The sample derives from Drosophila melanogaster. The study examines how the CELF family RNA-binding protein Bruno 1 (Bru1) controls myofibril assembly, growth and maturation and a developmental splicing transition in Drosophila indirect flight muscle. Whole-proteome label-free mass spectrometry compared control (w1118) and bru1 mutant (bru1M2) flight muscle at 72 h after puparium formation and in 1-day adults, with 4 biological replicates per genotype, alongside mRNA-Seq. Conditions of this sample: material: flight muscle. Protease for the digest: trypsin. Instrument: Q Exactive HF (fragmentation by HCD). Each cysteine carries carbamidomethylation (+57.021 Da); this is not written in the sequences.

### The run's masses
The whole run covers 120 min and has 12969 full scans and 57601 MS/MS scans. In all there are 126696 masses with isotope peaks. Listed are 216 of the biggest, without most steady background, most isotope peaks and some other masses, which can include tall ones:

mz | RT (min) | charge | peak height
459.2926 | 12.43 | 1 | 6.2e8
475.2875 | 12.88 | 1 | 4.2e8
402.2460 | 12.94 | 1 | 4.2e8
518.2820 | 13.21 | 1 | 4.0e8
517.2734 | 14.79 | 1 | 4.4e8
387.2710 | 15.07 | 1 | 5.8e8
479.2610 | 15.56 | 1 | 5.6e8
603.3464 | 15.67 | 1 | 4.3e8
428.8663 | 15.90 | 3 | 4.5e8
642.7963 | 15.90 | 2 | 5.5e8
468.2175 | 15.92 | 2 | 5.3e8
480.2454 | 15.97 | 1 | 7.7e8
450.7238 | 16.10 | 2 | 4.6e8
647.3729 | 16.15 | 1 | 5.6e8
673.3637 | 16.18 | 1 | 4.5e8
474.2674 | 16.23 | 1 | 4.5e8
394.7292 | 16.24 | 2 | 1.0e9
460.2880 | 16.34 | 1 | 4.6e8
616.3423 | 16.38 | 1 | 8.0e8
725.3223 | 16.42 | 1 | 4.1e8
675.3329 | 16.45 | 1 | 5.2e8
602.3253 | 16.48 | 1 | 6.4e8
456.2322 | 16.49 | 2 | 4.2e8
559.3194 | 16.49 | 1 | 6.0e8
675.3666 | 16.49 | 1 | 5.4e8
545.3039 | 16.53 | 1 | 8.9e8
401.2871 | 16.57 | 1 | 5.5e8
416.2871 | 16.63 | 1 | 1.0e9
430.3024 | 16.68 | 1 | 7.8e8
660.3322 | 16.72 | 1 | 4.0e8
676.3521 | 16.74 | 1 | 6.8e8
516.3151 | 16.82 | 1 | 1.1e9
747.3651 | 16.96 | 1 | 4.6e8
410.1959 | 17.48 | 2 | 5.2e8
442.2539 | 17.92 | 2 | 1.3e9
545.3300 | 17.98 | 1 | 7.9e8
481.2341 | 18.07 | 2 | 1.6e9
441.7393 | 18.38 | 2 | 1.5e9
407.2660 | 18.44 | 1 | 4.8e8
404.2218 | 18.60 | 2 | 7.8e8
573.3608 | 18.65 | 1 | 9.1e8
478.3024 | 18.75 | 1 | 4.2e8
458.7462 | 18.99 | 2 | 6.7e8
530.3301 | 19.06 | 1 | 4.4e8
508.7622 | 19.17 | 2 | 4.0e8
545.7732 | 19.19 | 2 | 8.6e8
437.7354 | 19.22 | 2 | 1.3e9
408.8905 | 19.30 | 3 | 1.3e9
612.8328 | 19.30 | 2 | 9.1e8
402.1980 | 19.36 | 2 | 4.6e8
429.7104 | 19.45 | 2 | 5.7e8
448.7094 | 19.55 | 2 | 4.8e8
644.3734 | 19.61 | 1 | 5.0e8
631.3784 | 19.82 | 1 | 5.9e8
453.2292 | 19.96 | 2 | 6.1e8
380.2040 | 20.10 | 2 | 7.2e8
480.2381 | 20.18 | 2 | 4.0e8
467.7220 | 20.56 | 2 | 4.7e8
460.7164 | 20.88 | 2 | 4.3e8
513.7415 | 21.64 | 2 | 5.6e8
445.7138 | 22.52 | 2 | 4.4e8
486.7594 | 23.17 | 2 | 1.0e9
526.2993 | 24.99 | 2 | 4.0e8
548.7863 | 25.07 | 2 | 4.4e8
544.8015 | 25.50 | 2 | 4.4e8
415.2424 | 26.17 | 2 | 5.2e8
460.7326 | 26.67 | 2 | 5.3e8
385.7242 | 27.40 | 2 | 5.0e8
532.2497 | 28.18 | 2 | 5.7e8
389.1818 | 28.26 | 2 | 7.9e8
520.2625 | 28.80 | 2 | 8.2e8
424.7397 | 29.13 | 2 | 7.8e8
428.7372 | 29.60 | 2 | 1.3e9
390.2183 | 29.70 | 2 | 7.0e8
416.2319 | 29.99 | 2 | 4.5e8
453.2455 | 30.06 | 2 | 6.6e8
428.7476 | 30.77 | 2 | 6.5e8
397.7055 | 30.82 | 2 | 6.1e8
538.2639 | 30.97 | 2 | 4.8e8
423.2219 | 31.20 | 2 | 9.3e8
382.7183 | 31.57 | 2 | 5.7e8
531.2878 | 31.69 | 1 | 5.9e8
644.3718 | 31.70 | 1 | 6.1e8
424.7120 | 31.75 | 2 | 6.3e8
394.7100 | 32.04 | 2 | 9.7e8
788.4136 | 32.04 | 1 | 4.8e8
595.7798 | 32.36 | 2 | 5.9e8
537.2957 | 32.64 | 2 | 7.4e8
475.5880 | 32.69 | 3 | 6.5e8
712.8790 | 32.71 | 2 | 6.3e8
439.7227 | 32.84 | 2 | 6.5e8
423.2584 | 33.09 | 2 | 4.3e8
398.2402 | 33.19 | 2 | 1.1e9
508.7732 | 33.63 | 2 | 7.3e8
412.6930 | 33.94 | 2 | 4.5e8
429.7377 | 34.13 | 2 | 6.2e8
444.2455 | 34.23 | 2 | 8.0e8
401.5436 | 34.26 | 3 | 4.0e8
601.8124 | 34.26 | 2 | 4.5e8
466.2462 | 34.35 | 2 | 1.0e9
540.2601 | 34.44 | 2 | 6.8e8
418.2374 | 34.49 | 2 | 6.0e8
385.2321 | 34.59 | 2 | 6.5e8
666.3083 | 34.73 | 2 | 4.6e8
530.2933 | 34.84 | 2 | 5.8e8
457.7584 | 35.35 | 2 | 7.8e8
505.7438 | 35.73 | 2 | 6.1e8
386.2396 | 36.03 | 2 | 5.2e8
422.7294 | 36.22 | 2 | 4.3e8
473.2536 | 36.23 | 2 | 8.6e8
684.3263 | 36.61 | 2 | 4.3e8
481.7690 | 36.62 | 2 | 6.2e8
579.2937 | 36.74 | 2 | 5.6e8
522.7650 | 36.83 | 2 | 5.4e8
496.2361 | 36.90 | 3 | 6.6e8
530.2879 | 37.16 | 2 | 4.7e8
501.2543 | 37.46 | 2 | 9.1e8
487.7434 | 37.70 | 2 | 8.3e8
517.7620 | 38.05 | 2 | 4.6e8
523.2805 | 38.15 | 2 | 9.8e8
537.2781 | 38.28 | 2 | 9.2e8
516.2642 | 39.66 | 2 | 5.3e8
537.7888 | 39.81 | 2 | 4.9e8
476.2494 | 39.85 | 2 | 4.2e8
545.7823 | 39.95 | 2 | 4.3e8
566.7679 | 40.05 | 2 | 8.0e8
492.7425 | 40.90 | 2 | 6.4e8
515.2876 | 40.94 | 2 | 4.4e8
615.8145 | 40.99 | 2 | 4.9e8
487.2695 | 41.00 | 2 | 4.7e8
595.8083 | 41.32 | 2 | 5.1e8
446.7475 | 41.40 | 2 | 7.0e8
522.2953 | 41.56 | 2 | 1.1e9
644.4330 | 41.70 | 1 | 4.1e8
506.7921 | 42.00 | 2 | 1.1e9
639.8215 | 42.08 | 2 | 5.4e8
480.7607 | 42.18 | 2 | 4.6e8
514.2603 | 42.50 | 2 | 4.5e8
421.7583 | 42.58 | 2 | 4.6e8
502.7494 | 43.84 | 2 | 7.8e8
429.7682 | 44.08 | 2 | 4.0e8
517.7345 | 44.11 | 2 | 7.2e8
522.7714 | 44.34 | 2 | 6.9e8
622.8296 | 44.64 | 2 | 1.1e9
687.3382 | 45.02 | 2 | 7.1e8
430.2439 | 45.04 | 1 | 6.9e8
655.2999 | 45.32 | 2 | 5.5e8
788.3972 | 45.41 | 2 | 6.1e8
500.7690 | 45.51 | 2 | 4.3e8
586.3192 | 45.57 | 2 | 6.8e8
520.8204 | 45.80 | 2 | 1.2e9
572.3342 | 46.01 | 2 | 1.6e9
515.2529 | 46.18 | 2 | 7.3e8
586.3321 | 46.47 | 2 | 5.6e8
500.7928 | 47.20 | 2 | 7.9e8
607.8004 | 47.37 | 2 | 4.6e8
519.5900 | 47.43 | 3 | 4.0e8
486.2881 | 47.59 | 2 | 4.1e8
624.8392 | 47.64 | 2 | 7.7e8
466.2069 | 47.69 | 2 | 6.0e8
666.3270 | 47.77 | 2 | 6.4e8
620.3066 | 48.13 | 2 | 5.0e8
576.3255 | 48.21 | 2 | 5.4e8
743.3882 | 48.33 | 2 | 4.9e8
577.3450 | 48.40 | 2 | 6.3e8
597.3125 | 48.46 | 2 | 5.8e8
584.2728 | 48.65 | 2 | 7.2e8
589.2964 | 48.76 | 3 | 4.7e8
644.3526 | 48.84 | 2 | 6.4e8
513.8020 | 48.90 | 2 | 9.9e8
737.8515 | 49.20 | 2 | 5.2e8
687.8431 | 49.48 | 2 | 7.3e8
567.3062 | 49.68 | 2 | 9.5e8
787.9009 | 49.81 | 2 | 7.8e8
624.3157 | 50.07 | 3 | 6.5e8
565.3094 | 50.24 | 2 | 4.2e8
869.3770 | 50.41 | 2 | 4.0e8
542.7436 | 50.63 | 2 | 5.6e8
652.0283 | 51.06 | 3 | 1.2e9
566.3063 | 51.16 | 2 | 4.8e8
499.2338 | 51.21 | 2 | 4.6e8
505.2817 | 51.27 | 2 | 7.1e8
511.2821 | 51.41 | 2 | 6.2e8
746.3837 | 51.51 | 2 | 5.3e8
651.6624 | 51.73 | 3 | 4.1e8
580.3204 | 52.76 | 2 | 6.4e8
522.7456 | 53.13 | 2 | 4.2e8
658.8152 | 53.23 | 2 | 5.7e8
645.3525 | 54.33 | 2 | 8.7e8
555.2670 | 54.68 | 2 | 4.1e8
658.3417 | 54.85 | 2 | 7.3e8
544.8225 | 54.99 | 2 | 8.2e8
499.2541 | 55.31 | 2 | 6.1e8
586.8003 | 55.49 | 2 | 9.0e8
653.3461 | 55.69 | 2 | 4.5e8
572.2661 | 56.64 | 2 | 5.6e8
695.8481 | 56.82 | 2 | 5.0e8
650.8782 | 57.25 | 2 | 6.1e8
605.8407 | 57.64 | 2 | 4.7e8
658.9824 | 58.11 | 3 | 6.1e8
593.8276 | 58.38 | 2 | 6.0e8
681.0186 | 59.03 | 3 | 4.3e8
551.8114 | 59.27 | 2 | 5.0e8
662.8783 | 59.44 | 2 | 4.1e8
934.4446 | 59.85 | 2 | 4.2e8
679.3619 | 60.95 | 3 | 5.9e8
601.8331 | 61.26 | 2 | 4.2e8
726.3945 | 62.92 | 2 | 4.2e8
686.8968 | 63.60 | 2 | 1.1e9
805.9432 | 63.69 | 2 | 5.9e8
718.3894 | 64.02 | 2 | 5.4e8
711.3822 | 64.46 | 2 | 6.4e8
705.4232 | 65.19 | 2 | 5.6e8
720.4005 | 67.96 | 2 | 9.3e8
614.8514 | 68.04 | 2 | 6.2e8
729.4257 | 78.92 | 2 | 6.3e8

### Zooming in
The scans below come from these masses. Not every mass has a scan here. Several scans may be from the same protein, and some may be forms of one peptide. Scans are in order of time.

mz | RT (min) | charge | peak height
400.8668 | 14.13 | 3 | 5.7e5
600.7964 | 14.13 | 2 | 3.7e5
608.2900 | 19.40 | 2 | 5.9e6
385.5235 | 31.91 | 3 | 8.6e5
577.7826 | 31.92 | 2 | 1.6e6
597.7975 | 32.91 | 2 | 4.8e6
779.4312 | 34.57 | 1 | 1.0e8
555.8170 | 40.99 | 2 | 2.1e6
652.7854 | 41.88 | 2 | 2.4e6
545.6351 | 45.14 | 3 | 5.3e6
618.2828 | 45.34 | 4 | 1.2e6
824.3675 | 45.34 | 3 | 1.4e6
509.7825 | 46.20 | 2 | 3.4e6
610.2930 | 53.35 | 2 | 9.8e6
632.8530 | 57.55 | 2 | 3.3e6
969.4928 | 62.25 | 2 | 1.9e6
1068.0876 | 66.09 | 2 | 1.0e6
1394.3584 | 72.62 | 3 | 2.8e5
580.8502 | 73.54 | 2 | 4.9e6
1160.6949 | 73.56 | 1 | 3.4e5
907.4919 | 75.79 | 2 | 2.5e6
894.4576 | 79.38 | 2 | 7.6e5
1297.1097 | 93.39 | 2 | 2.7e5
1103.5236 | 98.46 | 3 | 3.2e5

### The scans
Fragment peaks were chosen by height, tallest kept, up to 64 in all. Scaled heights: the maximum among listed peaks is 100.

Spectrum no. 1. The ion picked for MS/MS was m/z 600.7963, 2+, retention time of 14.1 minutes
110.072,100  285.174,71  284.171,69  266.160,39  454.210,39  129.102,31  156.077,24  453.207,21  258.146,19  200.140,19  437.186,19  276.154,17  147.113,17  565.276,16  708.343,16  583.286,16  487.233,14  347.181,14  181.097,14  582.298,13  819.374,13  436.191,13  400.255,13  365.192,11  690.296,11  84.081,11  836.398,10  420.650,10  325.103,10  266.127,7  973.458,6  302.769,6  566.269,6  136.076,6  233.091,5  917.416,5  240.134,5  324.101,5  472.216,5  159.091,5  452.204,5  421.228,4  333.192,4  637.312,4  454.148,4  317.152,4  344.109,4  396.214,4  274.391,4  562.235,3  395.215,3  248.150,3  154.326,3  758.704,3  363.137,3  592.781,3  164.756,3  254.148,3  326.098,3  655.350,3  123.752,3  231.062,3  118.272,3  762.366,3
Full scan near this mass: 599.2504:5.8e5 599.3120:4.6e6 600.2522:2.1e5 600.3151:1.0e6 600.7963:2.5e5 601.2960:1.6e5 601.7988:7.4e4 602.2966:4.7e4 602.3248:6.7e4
Peptide candidates:
#1 NLHQASEHHK	99%
Protein: Ciz1 zinc finger protein, isoform A (Ciz1, Q9VT61)
Identified fragments:
ion	m/z
immonium K-NH3	84.081
immonium H	110.072
y1-H2O	129.102
y1	147.113
a2	200.140
y2-H2O	266.160
y2	284.171
b3-H2O	347.181
b3	365.192
y3	421.228
y8++	487.233
y6	708.343
y7-NH3	819.374
y7	836.398
b8	917.416
y8	973.458

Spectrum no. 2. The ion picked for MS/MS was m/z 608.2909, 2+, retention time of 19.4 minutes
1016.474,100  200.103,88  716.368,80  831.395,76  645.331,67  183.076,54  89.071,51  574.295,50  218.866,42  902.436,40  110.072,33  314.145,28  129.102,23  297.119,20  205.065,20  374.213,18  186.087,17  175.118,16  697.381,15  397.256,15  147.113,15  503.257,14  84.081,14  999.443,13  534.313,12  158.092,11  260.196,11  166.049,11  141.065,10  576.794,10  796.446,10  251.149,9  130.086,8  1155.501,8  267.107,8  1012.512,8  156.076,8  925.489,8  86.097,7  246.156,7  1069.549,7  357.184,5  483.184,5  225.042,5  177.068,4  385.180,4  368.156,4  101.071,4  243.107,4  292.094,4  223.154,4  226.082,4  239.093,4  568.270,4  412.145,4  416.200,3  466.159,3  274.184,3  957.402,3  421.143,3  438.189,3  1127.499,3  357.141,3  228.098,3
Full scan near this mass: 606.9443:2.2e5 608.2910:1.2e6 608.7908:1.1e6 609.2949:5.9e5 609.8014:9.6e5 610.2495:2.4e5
Peptide candidates:
#1 AQNADAAAEQAR	99%
Protein: Junctophilin (jp, Q966S5)
Identified fragments:
ion	m/z
immonium Q	101.071
y1-NH3	158.092
y1	175.118
b2-NH3	183.076
NA internal	186.087
b2	200.103
QN internal	243.107
y2	246.156
b3-NH3	297.119
b3	314.145
y3-NH3	357.184
b4-NH3	368.156
y3	374.213
b4	385.180
y8++	416.200
b5-NH3	483.184
y4	503.257
y5	574.295
y6	645.331
y7	716.368
y8	831.395
y9	902.436
y10-NH3	999.443
y10	1016.474
y11-NH3	1127.499

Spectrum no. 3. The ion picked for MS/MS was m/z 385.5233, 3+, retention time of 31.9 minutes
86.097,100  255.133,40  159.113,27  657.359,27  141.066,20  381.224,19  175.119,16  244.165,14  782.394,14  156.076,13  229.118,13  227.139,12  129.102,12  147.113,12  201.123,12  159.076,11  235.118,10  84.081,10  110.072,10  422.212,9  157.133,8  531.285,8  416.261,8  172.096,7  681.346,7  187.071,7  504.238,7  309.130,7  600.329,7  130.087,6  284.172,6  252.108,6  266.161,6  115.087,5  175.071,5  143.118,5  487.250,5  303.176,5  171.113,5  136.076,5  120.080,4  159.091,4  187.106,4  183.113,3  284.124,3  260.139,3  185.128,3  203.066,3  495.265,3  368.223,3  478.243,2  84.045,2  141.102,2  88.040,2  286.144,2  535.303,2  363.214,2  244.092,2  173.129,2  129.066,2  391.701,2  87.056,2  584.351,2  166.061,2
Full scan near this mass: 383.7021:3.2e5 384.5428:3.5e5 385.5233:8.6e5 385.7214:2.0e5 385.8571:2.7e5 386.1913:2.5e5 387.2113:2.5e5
Peptide candidates:
#1 ADSVTWNPHK	99%
Protein: Glutamate decarboxylase (Gad1, P20228)
Identified fragments:
ion	m/z
immonium K-NH3	84.081
immonium N	87.056
immonium D	88.040
immonium H	110.072
y1-H2O	129.102
y1-NH3	130.087
y1	147.113
a2	159.076
immonium W	159.091
b2	187.071
y2-H2O	266.161
y2	284.172
y3-H2O	363.214
y3	381.224
y6++	391.701
y4-NH3	478.243
y4	495.265
y5	681.346
y6	782.394

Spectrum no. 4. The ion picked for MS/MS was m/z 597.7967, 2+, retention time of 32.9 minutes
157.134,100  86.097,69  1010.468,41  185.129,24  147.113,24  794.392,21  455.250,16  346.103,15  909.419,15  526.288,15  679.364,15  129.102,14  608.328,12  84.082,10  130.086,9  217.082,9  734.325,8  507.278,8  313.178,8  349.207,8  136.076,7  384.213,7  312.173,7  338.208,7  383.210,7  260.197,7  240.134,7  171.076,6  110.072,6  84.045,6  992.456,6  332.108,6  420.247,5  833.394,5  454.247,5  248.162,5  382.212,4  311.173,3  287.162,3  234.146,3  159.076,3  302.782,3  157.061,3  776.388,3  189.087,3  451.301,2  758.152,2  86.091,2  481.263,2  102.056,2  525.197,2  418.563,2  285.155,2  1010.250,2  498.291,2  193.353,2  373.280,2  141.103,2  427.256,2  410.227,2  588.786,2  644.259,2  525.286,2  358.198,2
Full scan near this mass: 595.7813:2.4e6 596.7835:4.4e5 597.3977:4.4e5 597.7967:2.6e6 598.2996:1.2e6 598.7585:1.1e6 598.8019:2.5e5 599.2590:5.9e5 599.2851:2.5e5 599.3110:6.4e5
Peptide candidates:
#1 AITDDATSATTK	99%
Protein: MIP08125p (tmod-RC, C0PV34)
Identified fragments:
ion	m/z
immonium K-NH3	84.082
immonium L/I	86.097
y1-H2O	129.102
y1-NH3	130.086
y1	147.113
a2	157.134
SA internal	159.076
TS-H2O internal	171.076
b2	185.129
TS internal	189.087
TD internal	217.082
y2	248.162
TDD internal	332.108
y3	349.207
y4	420.247
y5	507.278
y6	608.328
y7	679.364
y8-H2O	776.388
y8	794.392
y9	909.419
y10-H2O	992.456
y10	1010.468

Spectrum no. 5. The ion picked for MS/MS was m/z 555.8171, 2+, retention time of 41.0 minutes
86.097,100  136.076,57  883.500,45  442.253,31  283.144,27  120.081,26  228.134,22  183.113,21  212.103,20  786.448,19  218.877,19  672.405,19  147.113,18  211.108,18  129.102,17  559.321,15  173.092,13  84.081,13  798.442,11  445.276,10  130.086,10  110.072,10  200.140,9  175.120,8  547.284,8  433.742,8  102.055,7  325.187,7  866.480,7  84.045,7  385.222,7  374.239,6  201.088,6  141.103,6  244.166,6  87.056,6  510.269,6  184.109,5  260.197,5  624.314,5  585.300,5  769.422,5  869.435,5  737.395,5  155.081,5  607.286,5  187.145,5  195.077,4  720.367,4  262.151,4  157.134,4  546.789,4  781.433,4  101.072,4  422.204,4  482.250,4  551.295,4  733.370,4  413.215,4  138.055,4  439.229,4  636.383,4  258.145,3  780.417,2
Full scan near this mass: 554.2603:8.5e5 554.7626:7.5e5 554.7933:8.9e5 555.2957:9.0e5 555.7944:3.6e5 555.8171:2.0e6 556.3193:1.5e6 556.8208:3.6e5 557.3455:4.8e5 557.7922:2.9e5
Peptide candidates:
#1 INPNLNANLK	99%
Protein: Junctophilin (jp, Q966S5)
Identified fragments:
ion	m/z
immonium K-NH3	84.081
immonium L/I	86.097
immonium N	87.056
y1-H2O	129.102
y1-NH3	130.086
y1	147.113
NP-CO internal	184.109
a2	200.140
b2-NH3	211.108
NP internal	212.103
b2	228.134
y2	260.197
b3	325.187
y3	374.239
NLNA internal	413.215
b4-NH3	422.204
y8-NH3++	433.742
b4	439.229
y8++	442.253
y4	445.276
PNLNA internal	510.269
y5	559.321
PNLNAN internal	624.314
y6	672.405
b7-NH3	720.367
b7	737.395
y7-NH3	769.422
y7	786.448
y8-NH3	866.480
y8	883.500

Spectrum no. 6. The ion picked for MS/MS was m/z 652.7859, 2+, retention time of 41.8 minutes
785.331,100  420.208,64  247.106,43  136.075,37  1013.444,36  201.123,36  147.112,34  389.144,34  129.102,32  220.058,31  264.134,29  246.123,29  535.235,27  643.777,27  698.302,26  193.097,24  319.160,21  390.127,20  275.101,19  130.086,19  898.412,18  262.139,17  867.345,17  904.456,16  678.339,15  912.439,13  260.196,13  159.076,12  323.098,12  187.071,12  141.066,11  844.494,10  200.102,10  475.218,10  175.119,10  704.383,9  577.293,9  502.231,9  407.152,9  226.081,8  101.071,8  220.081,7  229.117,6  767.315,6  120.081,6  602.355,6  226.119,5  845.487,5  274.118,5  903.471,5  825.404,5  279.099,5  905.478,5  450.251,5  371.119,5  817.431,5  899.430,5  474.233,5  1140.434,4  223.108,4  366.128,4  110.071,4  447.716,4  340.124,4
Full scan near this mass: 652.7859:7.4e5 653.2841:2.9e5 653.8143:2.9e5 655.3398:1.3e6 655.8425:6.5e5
Peptide candidates:
#1 QYDISYDTGDK	99%
Protein: Glutamate decarboxylase (Gad1, P20228)
Identified fragments:
ion	m/z
a1	101.071
y1-H2O	129.102
y1-NH3	130.086
immonium Y	136.075
TG-H2O internal	141.066
y1	147.112
TG internal	159.076
IS internal	201.123
DI internal	229.117
y2	262.139
a2	264.134
b2-H2O	274.118
b2-NH3	275.101
YD internal	279.099
y3	319.160
SYD internal	366.128
b3-H2O	389.144
b3-NH3	390.127
b3	407.152
y4	420.208
b4-H2O	502.231
y5	535.235
parent-H2O++	643.777
y6	698.302
y7-H2O	767.315
y7	785.331
b7-H2O	867.345
y8	898.412
y9	1013.444

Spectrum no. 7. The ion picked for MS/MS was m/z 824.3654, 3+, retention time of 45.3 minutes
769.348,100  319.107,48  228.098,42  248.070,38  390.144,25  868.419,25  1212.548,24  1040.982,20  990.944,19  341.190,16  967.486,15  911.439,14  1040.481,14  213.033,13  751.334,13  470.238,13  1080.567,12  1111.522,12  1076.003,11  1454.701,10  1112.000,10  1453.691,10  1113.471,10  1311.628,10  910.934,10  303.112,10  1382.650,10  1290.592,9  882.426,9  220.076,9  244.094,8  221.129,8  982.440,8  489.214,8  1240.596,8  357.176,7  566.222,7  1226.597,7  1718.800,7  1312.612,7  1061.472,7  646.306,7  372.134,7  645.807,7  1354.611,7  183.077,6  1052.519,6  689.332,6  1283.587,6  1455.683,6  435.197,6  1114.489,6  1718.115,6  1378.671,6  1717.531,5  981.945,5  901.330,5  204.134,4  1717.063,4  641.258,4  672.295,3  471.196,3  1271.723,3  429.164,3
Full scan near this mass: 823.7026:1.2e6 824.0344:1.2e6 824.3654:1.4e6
Peptide candidates:
#1 SCAAVCGLGTDHCIVVPSDEHGK with an M+2 precursor	90%
Protein: Glutamate decarboxylase (Gad1, P20228)
Identified fragments:
ion	m/z
y2	204.134
a2	220.076
b2	248.070
CAA internal	303.112
b3	319.107
y3	341.190
b4-H2O	372.134
b4	390.144
PSDE internal	429.164
y4	470.238
b5	489.214
PSDEH internal	566.222
y6	672.295
y12++	689.332
y7-H2O	751.334
y7	769.348
y8	868.419
y16++	882.426
y17++	910.934
y17++ M+1	911.439
y9	967.486
y18-H2O++	981.945
y18-NH3++	982.440
y18++	990.944
y19++	1040.481
y19++ M+1	1040.982
y20++	1076.003
y10	1080.567
y21++	1111.522
y11	1240.596

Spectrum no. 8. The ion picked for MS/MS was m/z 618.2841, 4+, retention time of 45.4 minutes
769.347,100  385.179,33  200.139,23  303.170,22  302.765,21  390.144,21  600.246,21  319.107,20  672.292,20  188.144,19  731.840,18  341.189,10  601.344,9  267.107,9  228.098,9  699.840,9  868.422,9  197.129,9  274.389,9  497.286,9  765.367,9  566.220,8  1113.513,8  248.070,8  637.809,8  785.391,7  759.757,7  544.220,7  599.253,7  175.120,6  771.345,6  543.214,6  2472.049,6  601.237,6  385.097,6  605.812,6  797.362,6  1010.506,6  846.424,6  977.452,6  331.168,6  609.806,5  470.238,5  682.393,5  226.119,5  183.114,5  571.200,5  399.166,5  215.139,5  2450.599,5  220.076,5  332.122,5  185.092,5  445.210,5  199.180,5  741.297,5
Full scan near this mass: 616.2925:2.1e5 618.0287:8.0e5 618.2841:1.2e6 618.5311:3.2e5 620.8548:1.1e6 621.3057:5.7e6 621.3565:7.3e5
Peptide candidates:
#1 SCAAVCGLGTDHCIVVPSDEHGK with an M+1 precursor	90%
Protein: Glutamate decarboxylase (Gad1, P20228)
Identified fragments:
ion	m/z
a2	220.076
b2	248.070
b3	319.107
y3	341.189
y7++	385.179
b4	390.144
y4	470.238
PSDEH internal	566.220
y6	672.292
y7	769.347
y14++	797.362
y8	868.422

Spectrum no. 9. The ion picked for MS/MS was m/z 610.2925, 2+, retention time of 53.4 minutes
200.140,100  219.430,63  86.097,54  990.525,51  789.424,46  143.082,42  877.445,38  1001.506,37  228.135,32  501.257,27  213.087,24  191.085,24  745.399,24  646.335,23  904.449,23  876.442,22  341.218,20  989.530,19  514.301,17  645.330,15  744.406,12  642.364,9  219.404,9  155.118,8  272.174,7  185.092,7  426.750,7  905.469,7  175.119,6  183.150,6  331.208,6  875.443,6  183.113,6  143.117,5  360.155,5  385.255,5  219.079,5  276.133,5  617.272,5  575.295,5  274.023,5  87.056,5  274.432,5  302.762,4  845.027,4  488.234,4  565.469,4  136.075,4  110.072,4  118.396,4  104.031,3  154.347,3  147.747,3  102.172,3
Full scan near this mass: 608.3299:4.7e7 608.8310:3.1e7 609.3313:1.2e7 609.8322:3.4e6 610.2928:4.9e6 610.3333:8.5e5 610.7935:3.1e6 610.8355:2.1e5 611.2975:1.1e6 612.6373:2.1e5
Peptide candidates:
#1 SMPDFQELPR	99%
Protein: Junctophilin (jp, Q966S5)
Identified fragments:
ion	m/z
immonium L/I	86.097
y1	175.119
a2	191.085
b2	219.079
y2	272.174
PDF internal	360.155
y3	385.255
y8++	501.257
y4	514.301
y5	642.364
y6	789.424
y7	904.449
y8	1001.506

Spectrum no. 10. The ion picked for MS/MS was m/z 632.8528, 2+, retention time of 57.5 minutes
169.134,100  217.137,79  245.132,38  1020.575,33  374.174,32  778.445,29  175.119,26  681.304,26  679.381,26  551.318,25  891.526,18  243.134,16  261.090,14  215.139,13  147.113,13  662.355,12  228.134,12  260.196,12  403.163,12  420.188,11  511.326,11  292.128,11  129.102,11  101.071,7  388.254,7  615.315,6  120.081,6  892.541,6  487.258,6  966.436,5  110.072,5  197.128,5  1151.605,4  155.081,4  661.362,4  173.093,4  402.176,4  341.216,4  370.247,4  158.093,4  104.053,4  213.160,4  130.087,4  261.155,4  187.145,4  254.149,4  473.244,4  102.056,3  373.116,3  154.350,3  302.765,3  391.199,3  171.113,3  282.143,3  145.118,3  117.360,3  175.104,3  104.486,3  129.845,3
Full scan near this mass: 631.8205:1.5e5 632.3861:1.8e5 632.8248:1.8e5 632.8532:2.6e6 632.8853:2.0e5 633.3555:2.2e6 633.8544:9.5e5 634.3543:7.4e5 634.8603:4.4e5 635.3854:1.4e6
Peptide candidates:
#1 LMELVQYQLK	99%
Protein: Glutamate decarboxylase (Gad1, P20228)
Identified fragments:
ion	m/z
immonium Q	101.071
immonium E	102.056
immonium M	104.053
y1-H2O	129.102
y1-NH3	130.087
y1	147.113
LV internal	213.160
EL-CO internal	215.139
a2	217.137
VQ internal	228.134
EL internal	243.134
b2	245.132
y2	260.196
ME internal	261.090
QY internal	292.128
LVQ internal	341.216
y3-H2O	370.247
b3	374.174
y3	388.254
VQY internal	391.199
QYQ internal	420.188
MELV internal	473.244
b4	487.258
y4	551.318
y5-NH3	662.355
y5	679.381
y6	778.445
y7	891.526
y8	1020.575
y9	1151.605

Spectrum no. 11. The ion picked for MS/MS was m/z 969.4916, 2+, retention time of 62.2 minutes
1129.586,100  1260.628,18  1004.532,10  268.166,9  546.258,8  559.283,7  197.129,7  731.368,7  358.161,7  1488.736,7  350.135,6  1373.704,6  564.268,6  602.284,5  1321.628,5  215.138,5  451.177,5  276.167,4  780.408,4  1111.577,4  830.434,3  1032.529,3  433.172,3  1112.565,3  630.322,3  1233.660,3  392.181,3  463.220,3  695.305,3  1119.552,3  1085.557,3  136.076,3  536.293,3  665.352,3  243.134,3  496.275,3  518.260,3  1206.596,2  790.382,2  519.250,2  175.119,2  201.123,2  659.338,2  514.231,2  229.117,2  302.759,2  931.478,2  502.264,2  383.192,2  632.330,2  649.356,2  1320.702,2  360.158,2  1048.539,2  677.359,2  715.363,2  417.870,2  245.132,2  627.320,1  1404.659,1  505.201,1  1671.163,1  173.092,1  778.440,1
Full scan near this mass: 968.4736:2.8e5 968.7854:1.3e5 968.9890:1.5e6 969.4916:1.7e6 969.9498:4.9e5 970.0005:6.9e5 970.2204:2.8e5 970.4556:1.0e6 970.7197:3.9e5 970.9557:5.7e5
Peptide candidates:
#1 LTAYDLMPTTVTAGPETR with an M+1 precursor	99%
Protein: Glutamate decarboxylase (Gad1, P20228)
Identified fragments:
ion	m/z
immonium Y	136.076
TA internal	173.092
y1	175.119
b2-H2O	197.129
TV internal	201.123
b2	215.138
DL internal	229.117
LM internal	245.132
b3-H2O	268.166
y2	276.167
AYD internal	350.135
DLM internal	360.158
YDL internal	392.181
AYDL internal	463.220
y4	502.264
b5-H2O	546.258
y5	559.283
b5	564.268
y6	630.322
a6	649.356
b6-H2O	659.338
b6	677.359
y7	731.368
b7-H2O	790.382
y8	830.434
y9	931.478
y10	1032.529
y11-H2O	1111.577
y11-NH3	1112.565
y11	1129.586
b11	1206.596
y12	1260.628
y13	1373.704
y14	1488.736

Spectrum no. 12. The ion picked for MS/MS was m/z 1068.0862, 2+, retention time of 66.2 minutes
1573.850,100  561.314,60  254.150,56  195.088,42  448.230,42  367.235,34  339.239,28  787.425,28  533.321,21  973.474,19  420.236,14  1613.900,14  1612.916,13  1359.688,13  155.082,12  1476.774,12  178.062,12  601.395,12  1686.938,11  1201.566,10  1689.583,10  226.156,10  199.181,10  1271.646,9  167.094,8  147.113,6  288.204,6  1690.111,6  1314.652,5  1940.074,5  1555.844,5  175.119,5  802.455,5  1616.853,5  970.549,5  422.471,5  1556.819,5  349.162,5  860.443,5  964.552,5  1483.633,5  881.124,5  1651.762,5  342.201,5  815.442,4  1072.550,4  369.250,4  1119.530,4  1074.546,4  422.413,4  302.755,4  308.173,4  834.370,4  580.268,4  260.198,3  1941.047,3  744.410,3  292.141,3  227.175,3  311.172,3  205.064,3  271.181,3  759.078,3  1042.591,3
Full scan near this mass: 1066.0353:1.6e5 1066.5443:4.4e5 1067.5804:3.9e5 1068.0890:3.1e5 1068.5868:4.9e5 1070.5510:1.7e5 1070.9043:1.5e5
Peptide candidates: none found

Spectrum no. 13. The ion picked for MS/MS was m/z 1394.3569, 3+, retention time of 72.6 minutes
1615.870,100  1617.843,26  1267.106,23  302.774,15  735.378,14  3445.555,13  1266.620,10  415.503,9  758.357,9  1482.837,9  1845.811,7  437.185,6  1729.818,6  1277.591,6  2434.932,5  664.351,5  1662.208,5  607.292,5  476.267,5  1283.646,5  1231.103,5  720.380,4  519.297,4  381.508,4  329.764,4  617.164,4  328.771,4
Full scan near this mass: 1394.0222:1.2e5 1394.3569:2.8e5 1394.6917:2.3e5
Peptide candidates: no peptide assigned

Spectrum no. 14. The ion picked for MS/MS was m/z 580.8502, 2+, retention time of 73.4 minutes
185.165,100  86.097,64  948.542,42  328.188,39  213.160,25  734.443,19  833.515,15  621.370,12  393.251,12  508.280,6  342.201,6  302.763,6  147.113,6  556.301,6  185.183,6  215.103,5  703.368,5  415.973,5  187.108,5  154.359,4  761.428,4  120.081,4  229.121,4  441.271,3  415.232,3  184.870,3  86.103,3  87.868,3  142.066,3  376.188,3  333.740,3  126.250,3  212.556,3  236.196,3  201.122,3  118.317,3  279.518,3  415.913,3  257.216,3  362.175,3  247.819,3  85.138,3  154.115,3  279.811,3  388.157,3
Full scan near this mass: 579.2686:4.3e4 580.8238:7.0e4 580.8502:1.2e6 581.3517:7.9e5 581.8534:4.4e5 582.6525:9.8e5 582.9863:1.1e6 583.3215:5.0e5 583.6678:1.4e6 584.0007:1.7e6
Peptide candidates:
#1 VIDVLLDFVK	99%
Protein: Glutamate decarboxylase (Gad1, P20228)
Identified fragments:
ion	m/z
immonium L/I	86.097
immonium F	120.081
y1	147.113
a2	185.165
DV-CO internal	187.108
b2	213.160
DV internal	215.103
ID internal	229.121
b3	328.188
LLD internal	342.201
DFV internal	362.175
LDF internal	376.188
y3	393.251
IDVL internal	441.271
y4	508.280
y6	734.443
y7	833.515
y8	948.542

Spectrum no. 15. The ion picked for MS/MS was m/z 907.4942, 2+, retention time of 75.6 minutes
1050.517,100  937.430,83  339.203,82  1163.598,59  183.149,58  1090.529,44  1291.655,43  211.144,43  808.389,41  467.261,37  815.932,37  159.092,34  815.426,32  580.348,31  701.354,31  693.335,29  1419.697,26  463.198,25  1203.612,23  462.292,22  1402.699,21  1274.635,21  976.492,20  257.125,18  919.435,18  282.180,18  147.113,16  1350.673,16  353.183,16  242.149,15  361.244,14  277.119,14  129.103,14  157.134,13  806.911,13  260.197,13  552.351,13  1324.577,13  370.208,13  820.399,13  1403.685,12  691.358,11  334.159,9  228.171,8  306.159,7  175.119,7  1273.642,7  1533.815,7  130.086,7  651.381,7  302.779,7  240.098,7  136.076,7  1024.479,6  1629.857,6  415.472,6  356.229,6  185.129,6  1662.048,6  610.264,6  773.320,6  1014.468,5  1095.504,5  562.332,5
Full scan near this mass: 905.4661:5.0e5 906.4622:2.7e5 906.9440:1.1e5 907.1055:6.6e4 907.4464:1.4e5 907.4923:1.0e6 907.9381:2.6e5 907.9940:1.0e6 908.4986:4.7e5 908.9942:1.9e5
Peptide candidates:
#1 ALPLQQLIEDCATTLK	99%
Protein: Glutamate decarboxylase (Gad1, P20228)
Identified fragments:
ion	m/z
y1-H2O	129.103
y1-NH3	130.086
y1	147.113
a2	157.134
LP-CO internal	183.149
b2	185.129
LP internal	211.144
LQ internal	242.149
QQ internal	257.125
y2	260.197
b3	282.180
PLQ internal	339.203
y3	361.244
LQQ internal	370.208
y4	462.292
PLQQ internal	467.261
PLQQL internal	580.348
b6	651.381
y12-H2O++	701.354
y14-NH3++	806.911
y7	808.389
y14++	815.426
y14++ M+1	815.932
y8	937.430
y9	1050.517
y10	1163.598
y11-H2O	1273.642
y11-NH3	1274.635
y11	1291.655
y12-NH3	1402.699
y14	1629.857

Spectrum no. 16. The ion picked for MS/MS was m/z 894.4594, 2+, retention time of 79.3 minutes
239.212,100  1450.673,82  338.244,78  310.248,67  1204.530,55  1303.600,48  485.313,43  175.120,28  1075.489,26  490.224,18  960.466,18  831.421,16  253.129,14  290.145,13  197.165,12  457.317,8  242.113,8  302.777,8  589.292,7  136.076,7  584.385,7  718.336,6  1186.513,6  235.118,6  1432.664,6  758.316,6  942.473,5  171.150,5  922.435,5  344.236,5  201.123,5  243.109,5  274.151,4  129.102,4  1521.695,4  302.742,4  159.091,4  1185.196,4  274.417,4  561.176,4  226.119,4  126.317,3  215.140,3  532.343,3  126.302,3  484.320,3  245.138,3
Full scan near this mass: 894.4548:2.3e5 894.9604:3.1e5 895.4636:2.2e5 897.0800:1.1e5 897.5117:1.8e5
Peptide candidates:
#1 KLQTLEEDILNNDSR	85%
Protein: Vacuolar protein sorting 33B (Vps33B, Q9VBR1)
Identified fragments:
ion	m/z
y1	175.120
y6	718.336
y7	831.421
y9	1075.489
y10-H2O	1186.513
y10	1204.530

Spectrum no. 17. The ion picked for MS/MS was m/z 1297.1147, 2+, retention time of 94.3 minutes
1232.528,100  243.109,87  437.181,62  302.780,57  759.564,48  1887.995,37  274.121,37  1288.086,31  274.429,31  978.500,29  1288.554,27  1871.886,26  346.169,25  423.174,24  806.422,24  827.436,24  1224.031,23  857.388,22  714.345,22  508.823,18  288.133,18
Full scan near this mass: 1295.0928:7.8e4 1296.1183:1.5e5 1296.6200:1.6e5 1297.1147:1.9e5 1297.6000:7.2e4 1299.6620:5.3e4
Peptide candidates: unidentified

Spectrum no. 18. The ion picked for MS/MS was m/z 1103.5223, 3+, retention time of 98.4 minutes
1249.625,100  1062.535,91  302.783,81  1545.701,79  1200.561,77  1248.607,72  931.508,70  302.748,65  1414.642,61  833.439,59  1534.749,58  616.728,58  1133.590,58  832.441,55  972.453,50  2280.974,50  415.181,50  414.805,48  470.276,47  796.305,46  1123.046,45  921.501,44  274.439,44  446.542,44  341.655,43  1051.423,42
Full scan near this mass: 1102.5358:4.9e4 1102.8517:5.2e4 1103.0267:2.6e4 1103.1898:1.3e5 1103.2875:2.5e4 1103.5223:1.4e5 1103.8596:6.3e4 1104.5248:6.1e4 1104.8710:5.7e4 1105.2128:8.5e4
Peptide candidates:
#1 FHTVDSVGEIDVDMIDADVDAMVTEAEAALK with an M+2 precursor	90%
Protein: Ciz1 zinc finger protein, isoform A (Ciz1, Q9VT61)
Identified fragments:
ion	m/z
GEID internal	415.181
y8	832.441
y8 M+1	833.439
y9	931.508
b9	972.453
y10	1062.535
y11	1133.590
b11	1200.561
y12	1248.607
b13	1414.642
b14	1545.701

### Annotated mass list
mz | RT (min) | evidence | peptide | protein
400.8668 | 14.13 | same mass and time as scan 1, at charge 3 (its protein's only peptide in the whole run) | NLHQASEHHK | Ciz1 (rests on one peptide)
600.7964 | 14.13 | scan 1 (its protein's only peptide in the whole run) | NLHQASEHHK | Ciz1 (rests on one peptide)
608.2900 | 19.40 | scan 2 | AQNADAAAEQAR | Junctophilin (Q966S5)
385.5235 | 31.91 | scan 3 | ADSVTWNPHK | Gad1
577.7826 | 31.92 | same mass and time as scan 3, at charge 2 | ADSVTWNPHK | Gad1
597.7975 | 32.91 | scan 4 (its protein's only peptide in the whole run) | AITDDATSATTK | tmod-RC (rests on one peptide)
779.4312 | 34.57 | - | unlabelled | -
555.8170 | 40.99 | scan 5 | INPNLNANLK | Junctophilin (Q966S5)
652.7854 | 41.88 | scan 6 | QYDISYDTGDK | Gad1
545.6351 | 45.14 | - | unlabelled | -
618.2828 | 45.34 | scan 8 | SCAAVCGLGTDHCIVVPSDEHGK with an M+1 precursor | Gad1
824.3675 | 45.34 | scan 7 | SCAAVCGLGTDHCIVVPSDEHGK with an M+2 precursor | Gad1
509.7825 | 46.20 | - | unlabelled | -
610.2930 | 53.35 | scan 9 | SMPDFQELPR | Junctophilin (Q966S5)
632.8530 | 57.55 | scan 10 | LMELVQYQLK | Gad1
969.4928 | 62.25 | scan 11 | LTAYDLMPTTVTAGPETR with an M+1 precursor | Gad1
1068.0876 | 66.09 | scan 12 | unlabelled | -
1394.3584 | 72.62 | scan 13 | unlabelled | -
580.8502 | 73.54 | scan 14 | VIDVLLDFVK | Gad1
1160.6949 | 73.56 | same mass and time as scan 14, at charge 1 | VIDVLLDFVK | Gad1
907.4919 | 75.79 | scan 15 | ALPLQQLIEDCATTLK | Gad1
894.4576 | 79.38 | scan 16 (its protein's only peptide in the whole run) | KLQTLEEDILNNDSR | Vps33B (rests on one peptide)
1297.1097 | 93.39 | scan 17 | unlabelled | -
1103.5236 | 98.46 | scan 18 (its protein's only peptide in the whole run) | FHTVDSVGEIDVDMIDADVDAMVTEAEAALK with an M+2 precursor | Ciz1 (rests on one peptide)

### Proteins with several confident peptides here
- Scans 1 and 18: 2 peptides of Ciz1 zinc finger protein, isoform A (Ciz1, Q9VT61). These scans cover residues 552-561 and 619-649 of its 919 residues.
- Scans 2, 5 and 9: 3 peptides of Junctophilin (jp, Q966S5). These scans cover residues 442-453, 640-649 and 972-981 of its 1054 residues.
- Scans 3, 6, 7, 8, 10, 11, 14 and 15: 7 peptides of Glutamate decarboxylase (Gad1, P20228). These scans cover residues 17-34, 40-49, 79-94, 212-234, 313-322, 358-368 and 400-409 of its 510 residues.